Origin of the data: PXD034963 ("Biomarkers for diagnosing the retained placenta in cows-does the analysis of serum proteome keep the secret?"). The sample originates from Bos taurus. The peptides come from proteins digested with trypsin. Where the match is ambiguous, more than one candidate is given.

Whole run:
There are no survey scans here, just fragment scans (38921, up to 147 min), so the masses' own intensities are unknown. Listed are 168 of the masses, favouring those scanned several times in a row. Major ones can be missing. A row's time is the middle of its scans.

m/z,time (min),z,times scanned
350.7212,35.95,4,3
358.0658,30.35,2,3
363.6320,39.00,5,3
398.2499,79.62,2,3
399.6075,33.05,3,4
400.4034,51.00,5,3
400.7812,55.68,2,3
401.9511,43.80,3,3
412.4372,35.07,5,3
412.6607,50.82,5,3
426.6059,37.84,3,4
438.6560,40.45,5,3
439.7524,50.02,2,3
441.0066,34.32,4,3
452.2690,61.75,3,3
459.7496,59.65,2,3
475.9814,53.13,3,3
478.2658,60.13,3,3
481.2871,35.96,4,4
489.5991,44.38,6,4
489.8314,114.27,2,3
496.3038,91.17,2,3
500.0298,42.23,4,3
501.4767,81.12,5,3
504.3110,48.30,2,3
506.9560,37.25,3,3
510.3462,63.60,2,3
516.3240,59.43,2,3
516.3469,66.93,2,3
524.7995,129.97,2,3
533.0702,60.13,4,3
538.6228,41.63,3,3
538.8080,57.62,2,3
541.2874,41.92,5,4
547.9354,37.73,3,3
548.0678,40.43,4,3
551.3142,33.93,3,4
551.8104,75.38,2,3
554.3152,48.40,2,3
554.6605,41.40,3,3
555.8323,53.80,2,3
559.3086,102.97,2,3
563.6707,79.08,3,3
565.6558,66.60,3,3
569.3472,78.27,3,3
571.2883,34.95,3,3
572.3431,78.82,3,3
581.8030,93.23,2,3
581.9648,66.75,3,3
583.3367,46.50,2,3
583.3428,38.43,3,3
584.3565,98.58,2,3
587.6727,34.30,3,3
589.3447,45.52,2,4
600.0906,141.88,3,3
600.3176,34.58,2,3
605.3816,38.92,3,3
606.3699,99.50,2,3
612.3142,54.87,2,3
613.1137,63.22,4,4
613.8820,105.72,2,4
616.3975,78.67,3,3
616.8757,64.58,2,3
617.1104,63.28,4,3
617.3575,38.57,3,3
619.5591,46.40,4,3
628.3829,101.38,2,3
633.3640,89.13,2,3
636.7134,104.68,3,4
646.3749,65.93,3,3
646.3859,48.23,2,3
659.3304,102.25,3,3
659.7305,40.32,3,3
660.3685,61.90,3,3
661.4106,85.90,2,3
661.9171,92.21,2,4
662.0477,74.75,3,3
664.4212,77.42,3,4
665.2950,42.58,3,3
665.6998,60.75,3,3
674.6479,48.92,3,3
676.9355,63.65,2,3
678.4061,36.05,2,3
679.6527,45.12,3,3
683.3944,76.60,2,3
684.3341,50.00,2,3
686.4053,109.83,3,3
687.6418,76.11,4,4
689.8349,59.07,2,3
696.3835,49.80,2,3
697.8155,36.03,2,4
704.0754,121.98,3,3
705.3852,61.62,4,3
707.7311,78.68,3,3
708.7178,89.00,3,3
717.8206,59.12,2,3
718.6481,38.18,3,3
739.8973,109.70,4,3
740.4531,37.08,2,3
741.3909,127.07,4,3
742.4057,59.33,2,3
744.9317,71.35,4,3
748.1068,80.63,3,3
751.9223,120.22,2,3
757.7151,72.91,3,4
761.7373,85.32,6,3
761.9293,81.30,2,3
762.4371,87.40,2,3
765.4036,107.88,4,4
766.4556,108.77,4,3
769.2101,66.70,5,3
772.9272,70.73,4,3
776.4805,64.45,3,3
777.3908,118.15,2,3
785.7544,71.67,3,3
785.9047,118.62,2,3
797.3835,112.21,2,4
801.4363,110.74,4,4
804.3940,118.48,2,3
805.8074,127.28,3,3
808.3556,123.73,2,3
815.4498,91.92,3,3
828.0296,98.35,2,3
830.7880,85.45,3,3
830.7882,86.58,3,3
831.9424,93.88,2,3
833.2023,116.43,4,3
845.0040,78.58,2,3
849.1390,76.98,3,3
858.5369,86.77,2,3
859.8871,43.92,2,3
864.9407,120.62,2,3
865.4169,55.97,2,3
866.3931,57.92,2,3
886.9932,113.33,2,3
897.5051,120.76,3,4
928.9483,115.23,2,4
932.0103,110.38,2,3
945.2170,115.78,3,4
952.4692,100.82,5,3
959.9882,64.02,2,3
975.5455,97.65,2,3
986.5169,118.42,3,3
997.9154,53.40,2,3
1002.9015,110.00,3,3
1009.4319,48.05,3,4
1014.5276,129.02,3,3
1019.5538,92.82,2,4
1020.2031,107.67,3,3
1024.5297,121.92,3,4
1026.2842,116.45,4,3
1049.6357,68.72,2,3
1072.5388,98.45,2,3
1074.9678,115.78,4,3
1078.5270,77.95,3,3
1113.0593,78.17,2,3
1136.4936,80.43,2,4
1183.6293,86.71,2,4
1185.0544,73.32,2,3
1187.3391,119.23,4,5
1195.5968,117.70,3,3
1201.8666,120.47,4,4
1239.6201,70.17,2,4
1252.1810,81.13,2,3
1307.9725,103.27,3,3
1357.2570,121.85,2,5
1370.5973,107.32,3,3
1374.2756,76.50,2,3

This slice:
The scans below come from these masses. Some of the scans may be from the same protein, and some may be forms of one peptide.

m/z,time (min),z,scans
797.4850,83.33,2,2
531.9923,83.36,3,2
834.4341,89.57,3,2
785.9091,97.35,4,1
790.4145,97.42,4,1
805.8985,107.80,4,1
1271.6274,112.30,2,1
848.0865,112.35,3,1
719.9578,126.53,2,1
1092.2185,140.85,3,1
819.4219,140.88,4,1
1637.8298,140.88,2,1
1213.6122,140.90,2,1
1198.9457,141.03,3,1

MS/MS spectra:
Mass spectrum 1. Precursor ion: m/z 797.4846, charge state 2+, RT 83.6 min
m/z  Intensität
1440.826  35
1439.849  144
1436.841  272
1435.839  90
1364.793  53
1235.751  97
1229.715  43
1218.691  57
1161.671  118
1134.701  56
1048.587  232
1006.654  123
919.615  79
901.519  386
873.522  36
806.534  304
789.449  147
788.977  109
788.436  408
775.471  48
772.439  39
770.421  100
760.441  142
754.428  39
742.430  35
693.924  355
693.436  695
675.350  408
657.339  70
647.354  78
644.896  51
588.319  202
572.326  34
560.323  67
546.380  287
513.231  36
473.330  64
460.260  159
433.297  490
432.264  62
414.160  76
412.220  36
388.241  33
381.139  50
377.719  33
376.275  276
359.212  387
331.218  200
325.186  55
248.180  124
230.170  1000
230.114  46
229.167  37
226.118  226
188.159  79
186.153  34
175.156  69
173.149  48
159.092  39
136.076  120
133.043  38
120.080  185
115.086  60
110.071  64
Ion assignments:
m/z 120.08: Imm-F
m/z 230.11: int TQ
m/z 230.17: intact tag
m/z 331.22: a1
m/z 359.21: b1
m/z 376.28: y1
m/z 432.26: a2
m/z 433.30: y2
m/z 460.26: b2
m/z 546.38: y3
m/z 560.32: a3
m/z 588.32: b3
m/z 647.35: a4
m/z 657.34: b4-H2O
m/z 675.35: b4
m/z 760.44: a5
m/z 770.42: b5-H2O
m/z 788.44: b5
m/z 788.98: parent-NH3²⁺
m/z 806.53: y5
m/z 873.52: a6
m/z 901.52: b6
m/z 919.62: y6
m/z 1006.65: y7
m/z 1048.59: b7
m/z 1134.70: y8
m/z 1161.67: b8
m/z 1218.69: b9
m/z 1235.75: y9
Candidates, best first:
* (tmt)-ETQSIIFLGK(tmt) (0.99)
Protein: Endopin 1b (SERPINA3-3, A0A452DJA9)

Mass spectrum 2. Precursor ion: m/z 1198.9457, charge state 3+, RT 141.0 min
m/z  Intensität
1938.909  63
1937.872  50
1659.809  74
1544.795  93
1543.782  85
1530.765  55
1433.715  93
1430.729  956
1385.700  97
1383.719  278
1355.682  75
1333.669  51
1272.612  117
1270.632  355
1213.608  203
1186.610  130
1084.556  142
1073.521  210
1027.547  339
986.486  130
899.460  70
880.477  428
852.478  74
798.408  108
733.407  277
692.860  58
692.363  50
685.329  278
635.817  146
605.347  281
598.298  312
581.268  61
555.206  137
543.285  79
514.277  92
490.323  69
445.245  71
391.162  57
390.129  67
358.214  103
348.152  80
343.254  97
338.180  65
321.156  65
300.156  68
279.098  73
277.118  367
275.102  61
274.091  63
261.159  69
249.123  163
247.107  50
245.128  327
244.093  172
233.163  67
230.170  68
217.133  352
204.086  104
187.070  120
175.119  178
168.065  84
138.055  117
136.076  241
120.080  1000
Ion assignments:
m/z 120.08: Imm-F
m/z 136.08: Imm-Y
m/z 175.12: y1
m/z 187.07: int GE
m/z 217.13: int PF-CO
m/z 230.17: intact tag
m/z 233.16: int LF-CO
m/z 244.09: int DQ
m/z 245.13: int PF
m/z 249.12: int FE-CO
m/z 261.16: int LF
m/z 277.12: int FE
m/z 279.10: int YD
m/z 300.16: int EGL
m/z 321.16: y2-NH3
m/z 338.18: y2
m/z 343.25: b1
m/z 348.15: int SPY
m/z 358.21: int LPF
m/z 391.16: int FDQ
m/z 445.25: int PFLS
m/z 490.32: b2
m/z 555.21: int FEYD
m/z 581.27: y4-NH3
m/z 598.30: y4
m/z 605.35: b3
m/z 685.33: y5
m/z 733.41: b4
m/z 798.41: y6
m/z 852.48: a5
m/z 880.48: b5
m/z 899.46: y7
m/z 986.49: y8
m/z 1027.55: b6
m/z 1073.52: y9
m/z 1084.56: b7
m/z 1186.61: y10
m/z 1213.61: b8
m/z 1270.63: b9
m/z 1333.67: y11
m/z 1383.72: b10
m/z 1430.73: y12
m/z 1530.77: b11
m/z 1659.81: b12
Candidates, best first:
* (tmt)-LFDQFFGEGLFEYDLLPFLSSTISPYYR selected as M+1 (0.99)
Protein: Alpha-crystallin A chain (CRYAA, P02470)

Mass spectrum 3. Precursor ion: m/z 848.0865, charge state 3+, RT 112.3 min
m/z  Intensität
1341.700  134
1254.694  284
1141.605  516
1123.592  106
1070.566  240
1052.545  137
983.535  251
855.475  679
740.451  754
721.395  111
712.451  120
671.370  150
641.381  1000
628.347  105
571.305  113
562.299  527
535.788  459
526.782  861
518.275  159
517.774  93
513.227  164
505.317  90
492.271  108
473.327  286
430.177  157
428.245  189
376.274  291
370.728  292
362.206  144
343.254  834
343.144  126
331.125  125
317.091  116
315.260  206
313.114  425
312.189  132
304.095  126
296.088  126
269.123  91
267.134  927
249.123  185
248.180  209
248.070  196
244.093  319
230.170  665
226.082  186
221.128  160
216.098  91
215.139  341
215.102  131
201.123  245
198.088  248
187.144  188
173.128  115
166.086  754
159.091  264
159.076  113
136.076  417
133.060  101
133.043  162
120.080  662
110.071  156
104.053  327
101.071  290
Ion assignments:
m/z 101.07: Imm-Q
m/z 104.05: Imm-M
m/z 120.08: Imm-F
m/z 133.04: Imm-C(cam)
m/z 159.08: int SA
m/z 166.09: y1
m/z 173.13: int LS-CO
m/z 187.14: int LT-CO
m/z 198.09: int QS-H2O
m/z 201.12: int LS
m/z 215.10: int VD
m/z 215.14: int LT
m/z 216.10: int QS
m/z 230.17: intact tag
m/z 244.09: int DQ
m/z 248.07: int SC(cam)
m/z 249.12: y2-H2O
m/z 267.13: y2
m/z 304.10: int DGM
m/z 313.11: int DQS-H2O
m/z 315.26: a1
m/z 331.13: int DQS
m/z 343.25: b1
m/z 362.21: y3-H2O
m/z 513.23: int PSNVD
m/z 641.38: b4
m/z 712.45: a5
m/z 740.45: b5
m/z 855.48: b6
m/z 983.54: b7
m/z 1070.57: b8
m/z 1123.59: b9-H2O
m/z 1141.61: b9
m/z 1254.69: b10
Candidates, best first:
* (tmt)-LPSNVDQSALSC(cam)SLSADGMLTF (0.99)
Protein: Alpha-crystallin A chain (CRYAA, P02470)

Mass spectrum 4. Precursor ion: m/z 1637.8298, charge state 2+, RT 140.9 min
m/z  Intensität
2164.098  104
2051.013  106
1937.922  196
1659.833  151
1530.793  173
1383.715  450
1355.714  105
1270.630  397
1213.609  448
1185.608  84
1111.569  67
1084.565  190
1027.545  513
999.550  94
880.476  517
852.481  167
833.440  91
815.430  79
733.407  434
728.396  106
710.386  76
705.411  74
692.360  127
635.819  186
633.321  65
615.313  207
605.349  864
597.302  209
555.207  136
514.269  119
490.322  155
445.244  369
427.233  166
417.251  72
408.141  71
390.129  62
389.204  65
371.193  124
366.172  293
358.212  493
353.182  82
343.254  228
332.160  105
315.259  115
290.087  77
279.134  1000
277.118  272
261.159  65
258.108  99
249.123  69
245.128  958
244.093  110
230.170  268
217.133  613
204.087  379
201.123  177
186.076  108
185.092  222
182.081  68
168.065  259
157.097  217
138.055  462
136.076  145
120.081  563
Ion assignments:
m/z 120.08: Imm-F
m/z 136.08: Imm-Y
m/z 157.10: int SP-CO
m/z 182.08: y1
m/z 185.09: int SP
m/z 201.12: int LS
m/z 217.13: int PF-CO
m/z 230.17: intact tag
m/z 244.09: int DQ
m/z 245.13: int PF
m/z 249.12: int FE-CO
m/z 261.16: int LF
m/z 277.12: int FE
m/z 279.13: y2
m/z 315.26: a1
m/z 343.25: b1
m/z 358.21: int LPF
m/z 389.20: int LSST
m/z 390.13: int EYD-H2O
m/z 408.14: int EYD
m/z 445.24: int PFLS
m/z 490.32: b2
m/z 555.21: int FEYD
m/z 605.35: b3
m/z 633.32: int PFLSST
m/z 705.41: a4
m/z 733.41: b4
m/z 852.48: a5
m/z 880.48: b5
m/z 999.55: a6
m/z 1027.55: b6
m/z 1084.57: b7
m/z 1111.57: y10
m/z 1185.61: a8
m/z 1213.61: b8
m/z 1270.63: b9
m/z 1355.71: a10
m/z 1383.72: b10
m/z 1530.79: b11
m/z 1659.83: b12
m/z 1937.92: b14
m/z 2051.01: b15
m/z 2164.10: b16
Candidates, best first:
* (tmt)-LFDQFFGEGLFEYDLLPFLSSTISPY (0.99)
Protein: Alpha-crystallin A chain (CRYAA, P02470)

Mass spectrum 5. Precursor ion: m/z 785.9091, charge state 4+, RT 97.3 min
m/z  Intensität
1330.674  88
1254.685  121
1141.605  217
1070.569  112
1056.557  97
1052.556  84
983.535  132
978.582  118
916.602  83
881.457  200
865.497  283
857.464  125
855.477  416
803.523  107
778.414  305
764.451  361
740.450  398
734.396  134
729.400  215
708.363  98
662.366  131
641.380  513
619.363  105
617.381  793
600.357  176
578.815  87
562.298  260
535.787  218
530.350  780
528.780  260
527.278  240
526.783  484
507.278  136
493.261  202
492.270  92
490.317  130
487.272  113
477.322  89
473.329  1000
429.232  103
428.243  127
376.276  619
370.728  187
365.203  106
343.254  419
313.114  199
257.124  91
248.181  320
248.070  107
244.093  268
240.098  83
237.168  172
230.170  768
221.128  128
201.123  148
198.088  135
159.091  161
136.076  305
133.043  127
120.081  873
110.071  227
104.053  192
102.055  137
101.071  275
Against scan 3, the neutral mass is about 598.37 Da heavier. Shared peaks include that scan's b1, b4, b5, b6, b7, b8, b9 and b10. Shifted by that mass: scan 3's y1 to 764.45 (y5 here), y2 to 865.50 (y6 here).
Ion assignments:
m/z 101.07: Imm-Q
m/z 104.05: Imm-M
m/z 120.08: Imm-F
m/z 133.04: Imm-C(cam)
m/z 201.12: int LS
m/z 230.17: intact tag
m/z 237.17: y2²⁺
m/z 244.09: int DQ
m/z 248.07: int SC(cam)
m/z 343.25: b1
m/z 376.28: y1
m/z 473.33: y2
m/z 530.35: y3
m/z 600.36: y4-NH3
m/z 617.38: y4
m/z 641.38: b4
m/z 740.45: b5
m/z 764.45: y5
m/z 855.48: b6
m/z 865.50: y6
m/z 978.58: y7
m/z 983.54: b7
m/z 1052.56: b8-H2O
m/z 1070.57: b8
m/z 1141.61: b9
m/z 1254.69: b10
Candidates, best first:
* (tmt)-LPSNVDQSALSC(cam)SLSADGMLTFSGPK(tmt) (0.99)
Protein: Alpha-crystallin A chain (CRYAA, P02470)

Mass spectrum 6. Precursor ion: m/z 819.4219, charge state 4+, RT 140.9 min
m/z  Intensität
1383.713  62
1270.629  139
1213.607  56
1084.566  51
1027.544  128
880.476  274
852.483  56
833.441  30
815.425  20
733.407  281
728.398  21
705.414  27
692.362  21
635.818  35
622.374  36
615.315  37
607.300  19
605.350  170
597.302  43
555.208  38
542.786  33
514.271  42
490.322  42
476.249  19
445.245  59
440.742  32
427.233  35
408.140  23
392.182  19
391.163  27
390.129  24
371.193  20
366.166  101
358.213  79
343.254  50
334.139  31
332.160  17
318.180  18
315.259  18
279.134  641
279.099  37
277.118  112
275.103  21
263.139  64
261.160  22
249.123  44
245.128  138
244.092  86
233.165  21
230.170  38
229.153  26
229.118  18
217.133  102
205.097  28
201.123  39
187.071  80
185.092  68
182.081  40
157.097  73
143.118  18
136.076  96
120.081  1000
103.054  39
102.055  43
Same neutral mass as scan 4, in a different charge state and at about the same time. Shared peaks include scan 4's b5, b6, b7, b8, b9, b10, y1 and y2.
Ion assignments:
m/z 102.06: Imm-E
m/z 120.08: Imm-F
m/z 136.08: Imm-Y
m/z 157.10: int SP-CO
m/z 182.08: y1
m/z 185.09: int SP
m/z 187.07: int GE
m/z 201.12: int LS
m/z 205.10: int FG
m/z 217.13: int PF-CO
m/z 229.12: int DL
m/z 230.17: intact tag
m/z 233.17: int LF-CO
m/z 244.09: int DQ
m/z 245.13: int PF
m/z 249.12: int FE-CO
m/z 261.16: int LF
m/z 277.12: int FE
m/z 279.10: int YD
m/z 279.13: y2
m/z 315.26: a1
m/z 318.18: int GLF
m/z 334.14: int FGE
m/z 343.25: b1
m/z 358.21: int LPF
m/z 366.17: y3
m/z 390.13: int EYD-H2O
m/z 391.16: int FDQ
m/z 392.18: int YDL
m/z 408.14: int EYD
m/z 445.25: int PFLS
m/z 490.32: b2
m/z 555.21: int FEYD
m/z 605.35: b3
m/z 705.41: a4
m/z 733.41: b4
m/z 852.48: a5
m/z 880.48: b5
m/z 1027.54: b6
m/z 1084.57: b7
m/z 1213.61: b8
m/z 1270.63: b9
m/z 1383.71: b10
Candidates, best first:
* (tmt)-LFDQFFGEGLFEYDLLPFLSSTISPY (0.90)
Protein: Alpha-crystallin A chain (CRYAA, P02470)

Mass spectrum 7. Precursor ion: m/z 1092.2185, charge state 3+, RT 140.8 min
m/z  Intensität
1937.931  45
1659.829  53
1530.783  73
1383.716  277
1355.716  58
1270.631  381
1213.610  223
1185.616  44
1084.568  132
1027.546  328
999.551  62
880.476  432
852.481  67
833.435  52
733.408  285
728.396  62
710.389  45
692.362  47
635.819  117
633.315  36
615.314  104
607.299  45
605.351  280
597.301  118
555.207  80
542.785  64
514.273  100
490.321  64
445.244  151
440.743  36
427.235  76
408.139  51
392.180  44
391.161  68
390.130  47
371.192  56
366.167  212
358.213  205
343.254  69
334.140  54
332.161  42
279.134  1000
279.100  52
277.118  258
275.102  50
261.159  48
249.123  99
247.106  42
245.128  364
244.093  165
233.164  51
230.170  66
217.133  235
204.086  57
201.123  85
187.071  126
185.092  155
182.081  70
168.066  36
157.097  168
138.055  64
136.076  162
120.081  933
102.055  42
The same neutral mass as scan 4, in a different charge state and at about the same time. Recurring here: scan 4's b8, b9, b10, b11, b12, b14, y1 and y2.
Ion assignments:
m/z 102.06: Imm-E
m/z 120.08: Imm-F
m/z 136.08: Imm-Y
m/z 157.10: int SP-CO
m/z 182.08: y1
m/z 185.09: int SP
m/z 187.07: int GE
m/z 201.12: int LS
m/z 217.13: int PF-CO
m/z 230.17: intact tag
m/z 233.16: int LF-CO
m/z 244.09: int DQ
m/z 245.13: int PF
m/z 249.12: int FE-CO
m/z 261.16: int LF
m/z 277.12: int FE
m/z 279.10: int YD
m/z 279.13: y2
m/z 334.14: int FGE
m/z 343.25: b1
m/z 358.21: int LPF
m/z 366.17: y3
m/z 390.13: int EYD-H2O
m/z 391.16: int FDQ
m/z 392.18: int YDL
m/z 408.14: int EYD
m/z 445.24: int PFLS
m/z 490.32: b2
m/z 555.21: int FEYD
m/z 605.35: b3
m/z 733.41: b4
m/z 852.48: a5
m/z 880.48: b5
m/z 999.55: a6
m/z 1027.55: b6
m/z 1084.57: b7
m/z 1185.62: a8
m/z 1213.61: b8
m/z 1270.63: b9
m/z 1355.72: a10
m/z 1383.72: b10
m/z 1530.78: b11
m/z 1659.83: b12
m/z 1937.93: b14
Candidates, best first:
* (tmt)-LFDQFFGEGLFEYDLLPFLSSTISPY (0.99)
Protein: Alpha-crystallin A chain (CRYAA, P02470)

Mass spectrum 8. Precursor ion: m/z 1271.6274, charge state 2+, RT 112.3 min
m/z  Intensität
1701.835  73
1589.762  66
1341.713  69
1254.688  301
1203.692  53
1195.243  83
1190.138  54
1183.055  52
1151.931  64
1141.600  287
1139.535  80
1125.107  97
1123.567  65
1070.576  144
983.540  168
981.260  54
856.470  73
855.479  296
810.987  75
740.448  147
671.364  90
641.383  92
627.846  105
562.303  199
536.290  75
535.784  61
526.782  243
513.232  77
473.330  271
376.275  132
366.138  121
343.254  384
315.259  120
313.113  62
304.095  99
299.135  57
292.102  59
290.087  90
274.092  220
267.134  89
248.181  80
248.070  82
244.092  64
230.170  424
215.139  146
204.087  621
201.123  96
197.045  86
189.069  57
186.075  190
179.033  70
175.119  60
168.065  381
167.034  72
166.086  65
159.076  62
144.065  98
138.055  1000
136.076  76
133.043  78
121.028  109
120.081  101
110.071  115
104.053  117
Same neutral mass as scan 3, in a different charge state and at about the same time. Recurring here: scan 3's b5, b6, b7, b8, b9, b10, y1 and y2.
Ion assignments:
m/z 104.05: Imm-M
m/z 120.08: Imm-F
m/z 133.04: Imm-C(cam)
m/z 166.09: y1
m/z 230.17: intact tag
m/z 244.09: int ADG
m/z 267.13: y2
m/z 299.14: int PSN
m/z 304.10: int DGM
m/z 315.26: a1
m/z 343.25: b1
m/z 513.23: int PSNVD
m/z 641.38: b4
m/z 740.45: b5
m/z 855.48: b6
m/z 983.54: b7
m/z 1070.58: b8
m/z 1141.60: b9
m/z 1254.69: b10
m/z 1341.71: b11
Candidates, best first:
* (tmt)-LPSNVDQSALSC(cam)SLSADGMLTF (0.99)
Protein: Alpha-crystallin A chain (CRYAA, P02470)

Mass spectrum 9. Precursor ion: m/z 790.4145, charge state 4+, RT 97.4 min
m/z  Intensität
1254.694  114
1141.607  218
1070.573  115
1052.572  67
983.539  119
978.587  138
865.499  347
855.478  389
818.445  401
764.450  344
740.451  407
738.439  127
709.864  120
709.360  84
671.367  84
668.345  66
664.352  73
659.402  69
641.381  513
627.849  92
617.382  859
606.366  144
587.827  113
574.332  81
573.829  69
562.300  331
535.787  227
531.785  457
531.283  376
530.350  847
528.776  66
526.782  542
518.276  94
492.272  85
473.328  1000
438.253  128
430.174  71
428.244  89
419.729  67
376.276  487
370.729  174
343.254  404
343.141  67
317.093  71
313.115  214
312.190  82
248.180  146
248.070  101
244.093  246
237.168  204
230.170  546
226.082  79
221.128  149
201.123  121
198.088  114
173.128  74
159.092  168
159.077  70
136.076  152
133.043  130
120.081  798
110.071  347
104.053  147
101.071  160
Ion assignments:
m/z 101.07: Imm-Q
m/z 104.05: Imm-M
m/z 120.08: Imm-F
m/z 133.04: Imm-C(cam)
m/z 159.08: int SA
m/z 173.13: int LS-CO
m/z 201.12: int LS
m/z 230.17: intact tag
m/z 237.17: y2²⁺
m/z 244.09: int DQ
m/z 248.07: int SC(cam)
m/z 343.25: b1
m/z 376.28: y1
m/z 473.33: y2
m/z 530.35: y3
m/z 617.38: y4
m/z 641.38: b4
m/z 740.45: b5
m/z 764.45: y5
m/z 855.48: b6
m/z 865.50: y6
m/z 978.59: y7
m/z 983.54: b7
m/z 1070.57: b8
m/z 1141.61: b9
m/z 1254.69: b10
Candidates, best first:
* (tmt)-LPSNVDQSALSC(cam)SLSADGM(ox)LTFSGPK(tmt) selected as M+2 (0.90)
Protein: Alpha-crystallin A chain (CRYAA, P02470)

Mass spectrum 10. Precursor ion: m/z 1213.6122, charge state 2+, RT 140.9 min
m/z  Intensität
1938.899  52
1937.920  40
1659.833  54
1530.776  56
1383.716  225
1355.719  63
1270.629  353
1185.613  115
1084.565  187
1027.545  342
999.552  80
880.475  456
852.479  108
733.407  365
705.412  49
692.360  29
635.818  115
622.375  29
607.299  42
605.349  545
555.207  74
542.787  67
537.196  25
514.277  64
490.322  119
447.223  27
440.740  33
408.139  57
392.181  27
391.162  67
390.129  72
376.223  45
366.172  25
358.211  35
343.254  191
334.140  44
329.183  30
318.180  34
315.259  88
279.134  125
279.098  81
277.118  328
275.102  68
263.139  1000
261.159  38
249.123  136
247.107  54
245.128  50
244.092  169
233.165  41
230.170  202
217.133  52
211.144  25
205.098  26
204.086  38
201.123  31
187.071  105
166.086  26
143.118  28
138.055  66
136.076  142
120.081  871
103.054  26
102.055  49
Relative to scan 7, the neutral mass is about 848.42 Da lighter. The peaks in common include that scan's b5, b6, b7, b9, b10, b11, b12 and b14.
Ion assignments:
m/z 102.06: Imm-E
m/z 120.08: Imm-F
m/z 136.08: Imm-Y
m/z 166.09: y1
m/z 187.07: int GE
m/z 205.10: int FG
m/z 211.14: int LP
m/z 230.17: intact tag
m/z 233.17: int LF-CO
m/z 244.09: int DQ
m/z 245.13: y2-H2O
m/z 249.12: int FE-CO
m/z 261.16: int LF
m/z 263.14: y2
m/z 277.12: int FE
m/z 279.10: int YD
m/z 315.26: a1
m/z 318.18: int GLF
m/z 334.14: int FGE
m/z 343.25: b1
m/z 358.21: y3-H2O
m/z 376.22: y3
m/z 390.13: int EYD-H2O
m/z 391.16: int FDQ
m/z 392.18: int YDL
m/z 408.14: int EYD
m/z 447.22: int EGLF
m/z 490.32: b2
m/z 555.21: int FEYD
m/z 605.35: b3
m/z 705.41: a4
m/z 733.41: b4
m/z 852.48: a5
m/z 880.48: b5
m/z 999.55: a6
m/z 1027.55: b6
m/z 1084.57: b7
m/z 1270.63: b9
m/z 1355.72: a10
m/z 1383.72: b10
m/z 1530.78: b11
m/z 1659.83: b12
m/z 1937.92: b14
Candidates, best first:
* (tmt)-LFDQFFGEGLFEYDLLPF (0.99)
Protein: Alpha-crystallin A chain (CRYAA, P02470)

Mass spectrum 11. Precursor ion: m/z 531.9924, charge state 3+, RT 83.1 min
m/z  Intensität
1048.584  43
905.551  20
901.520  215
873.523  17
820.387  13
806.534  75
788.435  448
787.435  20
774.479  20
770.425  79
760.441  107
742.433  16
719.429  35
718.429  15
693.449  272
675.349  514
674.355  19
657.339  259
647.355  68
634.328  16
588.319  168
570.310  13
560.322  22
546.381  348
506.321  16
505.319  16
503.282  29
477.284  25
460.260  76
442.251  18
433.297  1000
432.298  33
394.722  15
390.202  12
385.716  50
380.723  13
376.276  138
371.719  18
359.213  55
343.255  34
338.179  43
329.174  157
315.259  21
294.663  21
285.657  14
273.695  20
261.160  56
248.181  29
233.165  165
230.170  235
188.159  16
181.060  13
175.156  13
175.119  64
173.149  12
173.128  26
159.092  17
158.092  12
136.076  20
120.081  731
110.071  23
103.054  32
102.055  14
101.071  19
Same neutral mass as scan 1, in a different charge state and at about the same time. The peaks in common include scan 1's b4, b5, b6, b7, y1, y2, y3 and y5.
Ion assignments:
m/z 101.07: Imm-Q
m/z 102.06: Imm-E
m/z 120.08: Imm-F
m/z 230.17: intact tag
m/z 233.17: int IF-CO
m/z 261.16: int IF
m/z 273.70: y3²⁺
m/z 359.21: b1
m/z 376.28: y1
m/z 433.30: y2
m/z 442.25: b2-H2O
m/z 460.26: b2
m/z 546.38: y3
m/z 560.32: a3
m/z 570.31: b3-H2O
m/z 588.32: b3
m/z 647.36: a4
m/z 657.34: b4-H2O
m/z 675.35: b4
m/z 693.45: y4
m/z 760.44: a5
m/z 770.43: b5-H2O
m/z 788.44: b5
m/z 806.53: y5
m/z 873.52: a6
m/z 901.52: b6
m/z 1048.58: b7
Candidates, best first:
* (tmt)-ETQSIIFLGK(tmt) (0.99)
Protein: Endopin 1b (SERPINA3-3, A0A452DJA9)

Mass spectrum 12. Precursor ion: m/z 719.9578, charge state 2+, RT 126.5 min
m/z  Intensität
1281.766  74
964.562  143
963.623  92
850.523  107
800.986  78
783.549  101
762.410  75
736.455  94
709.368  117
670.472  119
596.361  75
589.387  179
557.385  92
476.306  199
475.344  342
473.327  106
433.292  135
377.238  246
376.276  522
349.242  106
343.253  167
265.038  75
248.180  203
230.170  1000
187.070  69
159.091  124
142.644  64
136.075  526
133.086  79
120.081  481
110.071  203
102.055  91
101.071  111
Ion assignments:
m/z 120.08: Imm-F
m/z 230.17: intact tag
m/z 349.24: a1
m/z 376.28: y1
m/z 377.24: b1
m/z 475.34: y2
m/z 476.31: b2
m/z 589.39: b3
m/z 736.46: b4
m/z 850.52: y5
m/z 963.62: y6
m/z 964.56: b6
Candidates, best first:
* (tmt)-FVIFLDVK(tmt) (0.99)
Protein: Alpha-crystallin A chain (CRYAA, P02470)

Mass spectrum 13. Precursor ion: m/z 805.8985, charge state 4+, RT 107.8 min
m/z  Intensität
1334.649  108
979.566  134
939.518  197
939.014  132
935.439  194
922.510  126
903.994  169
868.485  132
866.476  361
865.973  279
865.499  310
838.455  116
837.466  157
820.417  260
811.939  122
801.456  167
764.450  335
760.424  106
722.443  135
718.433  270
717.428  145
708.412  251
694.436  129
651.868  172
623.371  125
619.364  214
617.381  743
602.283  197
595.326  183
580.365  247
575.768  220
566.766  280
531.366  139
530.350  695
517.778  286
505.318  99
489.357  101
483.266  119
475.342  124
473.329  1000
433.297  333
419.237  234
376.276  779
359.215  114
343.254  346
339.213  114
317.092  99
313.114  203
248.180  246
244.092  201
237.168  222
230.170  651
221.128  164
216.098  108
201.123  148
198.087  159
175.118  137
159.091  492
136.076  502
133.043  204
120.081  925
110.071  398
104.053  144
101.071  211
Compared with scan 5, this peptide measures about 79.96 Da heavier. Recurring here: that scan's b1, y1, y2, y2²⁺, y3, y4, y5 and y6. Moved by the same mass: that scan's b5 to 820.42, b6 to 935.44, b10 to 1334.65.
Ion assignments:
m/z 101.07: Imm-Q
m/z 104.05: Imm-M
m/z 120.08: Imm-F
m/z 133.04: Imm-C(cam)
m/z 230.17: intact tag
m/z 237.17: y2²⁺
m/z 244.09: int ADG
m/z 343.25: b1
m/z 376.28: y1
m/z 473.33: y2
m/z 530.35: y3
m/z 617.38: y4
m/z 623.37: b4-H3PO4
m/z 722.44: b5-H3PO4
m/z 764.45: y5
m/z 820.42: b5
m/z 837.47: b6-H3PO4
m/z 865.50: y6
m/z 935.44: b6
m/z 1334.65: b10
Candidates, best first:
* (tmt)-LPS(ph)NVDQSALSC(cam)SLSADGMLTFSGPK(tmt) (0.90)
Protein: Alpha-crystallin A chain (CRYAA, P02470)

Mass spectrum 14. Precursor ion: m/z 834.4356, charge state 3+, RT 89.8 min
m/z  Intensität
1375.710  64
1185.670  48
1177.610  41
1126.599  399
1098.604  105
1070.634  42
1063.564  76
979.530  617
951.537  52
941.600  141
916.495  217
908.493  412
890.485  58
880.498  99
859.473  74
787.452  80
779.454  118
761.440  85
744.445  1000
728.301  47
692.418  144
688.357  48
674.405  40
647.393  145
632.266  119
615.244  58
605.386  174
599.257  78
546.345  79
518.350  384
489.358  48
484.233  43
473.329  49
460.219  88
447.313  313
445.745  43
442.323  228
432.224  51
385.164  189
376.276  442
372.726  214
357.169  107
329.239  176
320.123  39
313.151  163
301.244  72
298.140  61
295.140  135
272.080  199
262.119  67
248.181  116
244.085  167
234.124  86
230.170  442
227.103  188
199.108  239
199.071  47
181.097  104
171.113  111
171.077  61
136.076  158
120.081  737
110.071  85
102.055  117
Ion assignments:
m/z 102.06: Imm-E
m/z 120.08: Imm-F
m/z 136.08: Imm-Y
m/z 171.11: int PT-CO
m/z 181.10: int PT-H2O
m/z 199.11: int PT
m/z 227.10: int PE
m/z 230.17: intact tag
m/z 234.12: int NF-CO
m/z 262.12: int NF
m/z 295.14: int PTN-H2O
m/z 298.14: int PEA
m/z 301.24: a1
m/z 313.15: int PTN
m/z 320.12: int FGD
m/z 329.24: b1
m/z 372.73: y5²⁺
m/z 376.28: y1
m/z 442.32: b2
m/z 447.31: y2
m/z 460.22: int FPTN
m/z 518.35: y3
m/z 605.39: b3
m/z 632.27: int PTNFGD
m/z 647.39: y4
m/z 674.41: b4-H2O
m/z 688.36: y11²⁺
m/z 692.42: b4
m/z 744.45: y5
m/z 761.44: b5-H2O
m/z 779.45: b5
m/z 859.47: y6
m/z 880.50: a6
m/z 890.49: b6-H2O
m/z 908.49: b6
m/z 916.50: y7
m/z 951.54: a7
m/z 979.53: b7
m/z 1063.56: y8
m/z 1098.60: a8
m/z 1126.60: b8
m/z 1177.61: y9
m/z 1375.71: y11
Candidates, best first:
* (tmt)-VLYSSEAFPTNFGDPEAAK(tmt) (0.99)
Protein: Endopin 1b (SERPINA3-3, A0A452DJA9)

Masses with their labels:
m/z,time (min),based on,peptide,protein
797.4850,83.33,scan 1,(tmt)-ETQSIIFLGK(tmt),SERPINA3-3
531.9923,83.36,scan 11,(tmt)-ETQSIIFLGK(tmt),SERPINA3-3
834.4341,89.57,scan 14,(tmt)-VLYSSEAFPTNFGDPEAAK(tmt),SERPINA3-3
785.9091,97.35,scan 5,(tmt)-LPSNVDQSALSC(cam)SLSADGMLTFSGPK(tmt),CRYAA
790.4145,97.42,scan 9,(tmt)-LPSNVDQSALSC(cam)SLSADGM(ox)LTFSGPK(tmt) selected as M+2,CRYAA
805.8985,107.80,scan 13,(tmt)-LPS(ph)NVDQSALSC(cam)SLSADGMLTFSGPK(tmt),CRYAA
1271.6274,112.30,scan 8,(tmt)-LPSNVDQSALSC(cam)SLSADGMLTF,CRYAA
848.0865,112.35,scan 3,(tmt)-LPSNVDQSALSC(cam)SLSADGMLTF,CRYAA
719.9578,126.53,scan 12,(tmt)-FVIFLDVK(tmt),CRYAA
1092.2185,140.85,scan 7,(tmt)-LFDQFFGEGLFEYDLLPFLSSTISPY,CRYAA
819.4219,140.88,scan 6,(tmt)-LFDQFFGEGLFEYDLLPFLSSTISPY,CRYAA
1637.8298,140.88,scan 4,(tmt)-LFDQFFGEGLFEYDLLPFLSSTISPY,CRYAA
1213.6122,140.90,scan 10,(tmt)-LFDQFFGEGLFEYDLLPF,CRYAA
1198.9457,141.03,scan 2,(tmt)-LFDQFFGEGLFEYDLLPFLSSTISPYYR selected as M+1,CRYAA

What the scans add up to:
- Scans 1, 11 and 14: 2 peptides of Endopin 1b (SERPINA3-3, A0A452DJA9). These scans cover residues 153-171 and 397-406 of its 413 residues.
- Scans 2, 3, 4, 5, 6, 7, 8, 9, 10, 12 and 13: 6 peptides of Alpha-crystallin A chain (CRYAA, P02470). These scans cover residues 22-49, 71-78 and 120-145 of its 173 residues.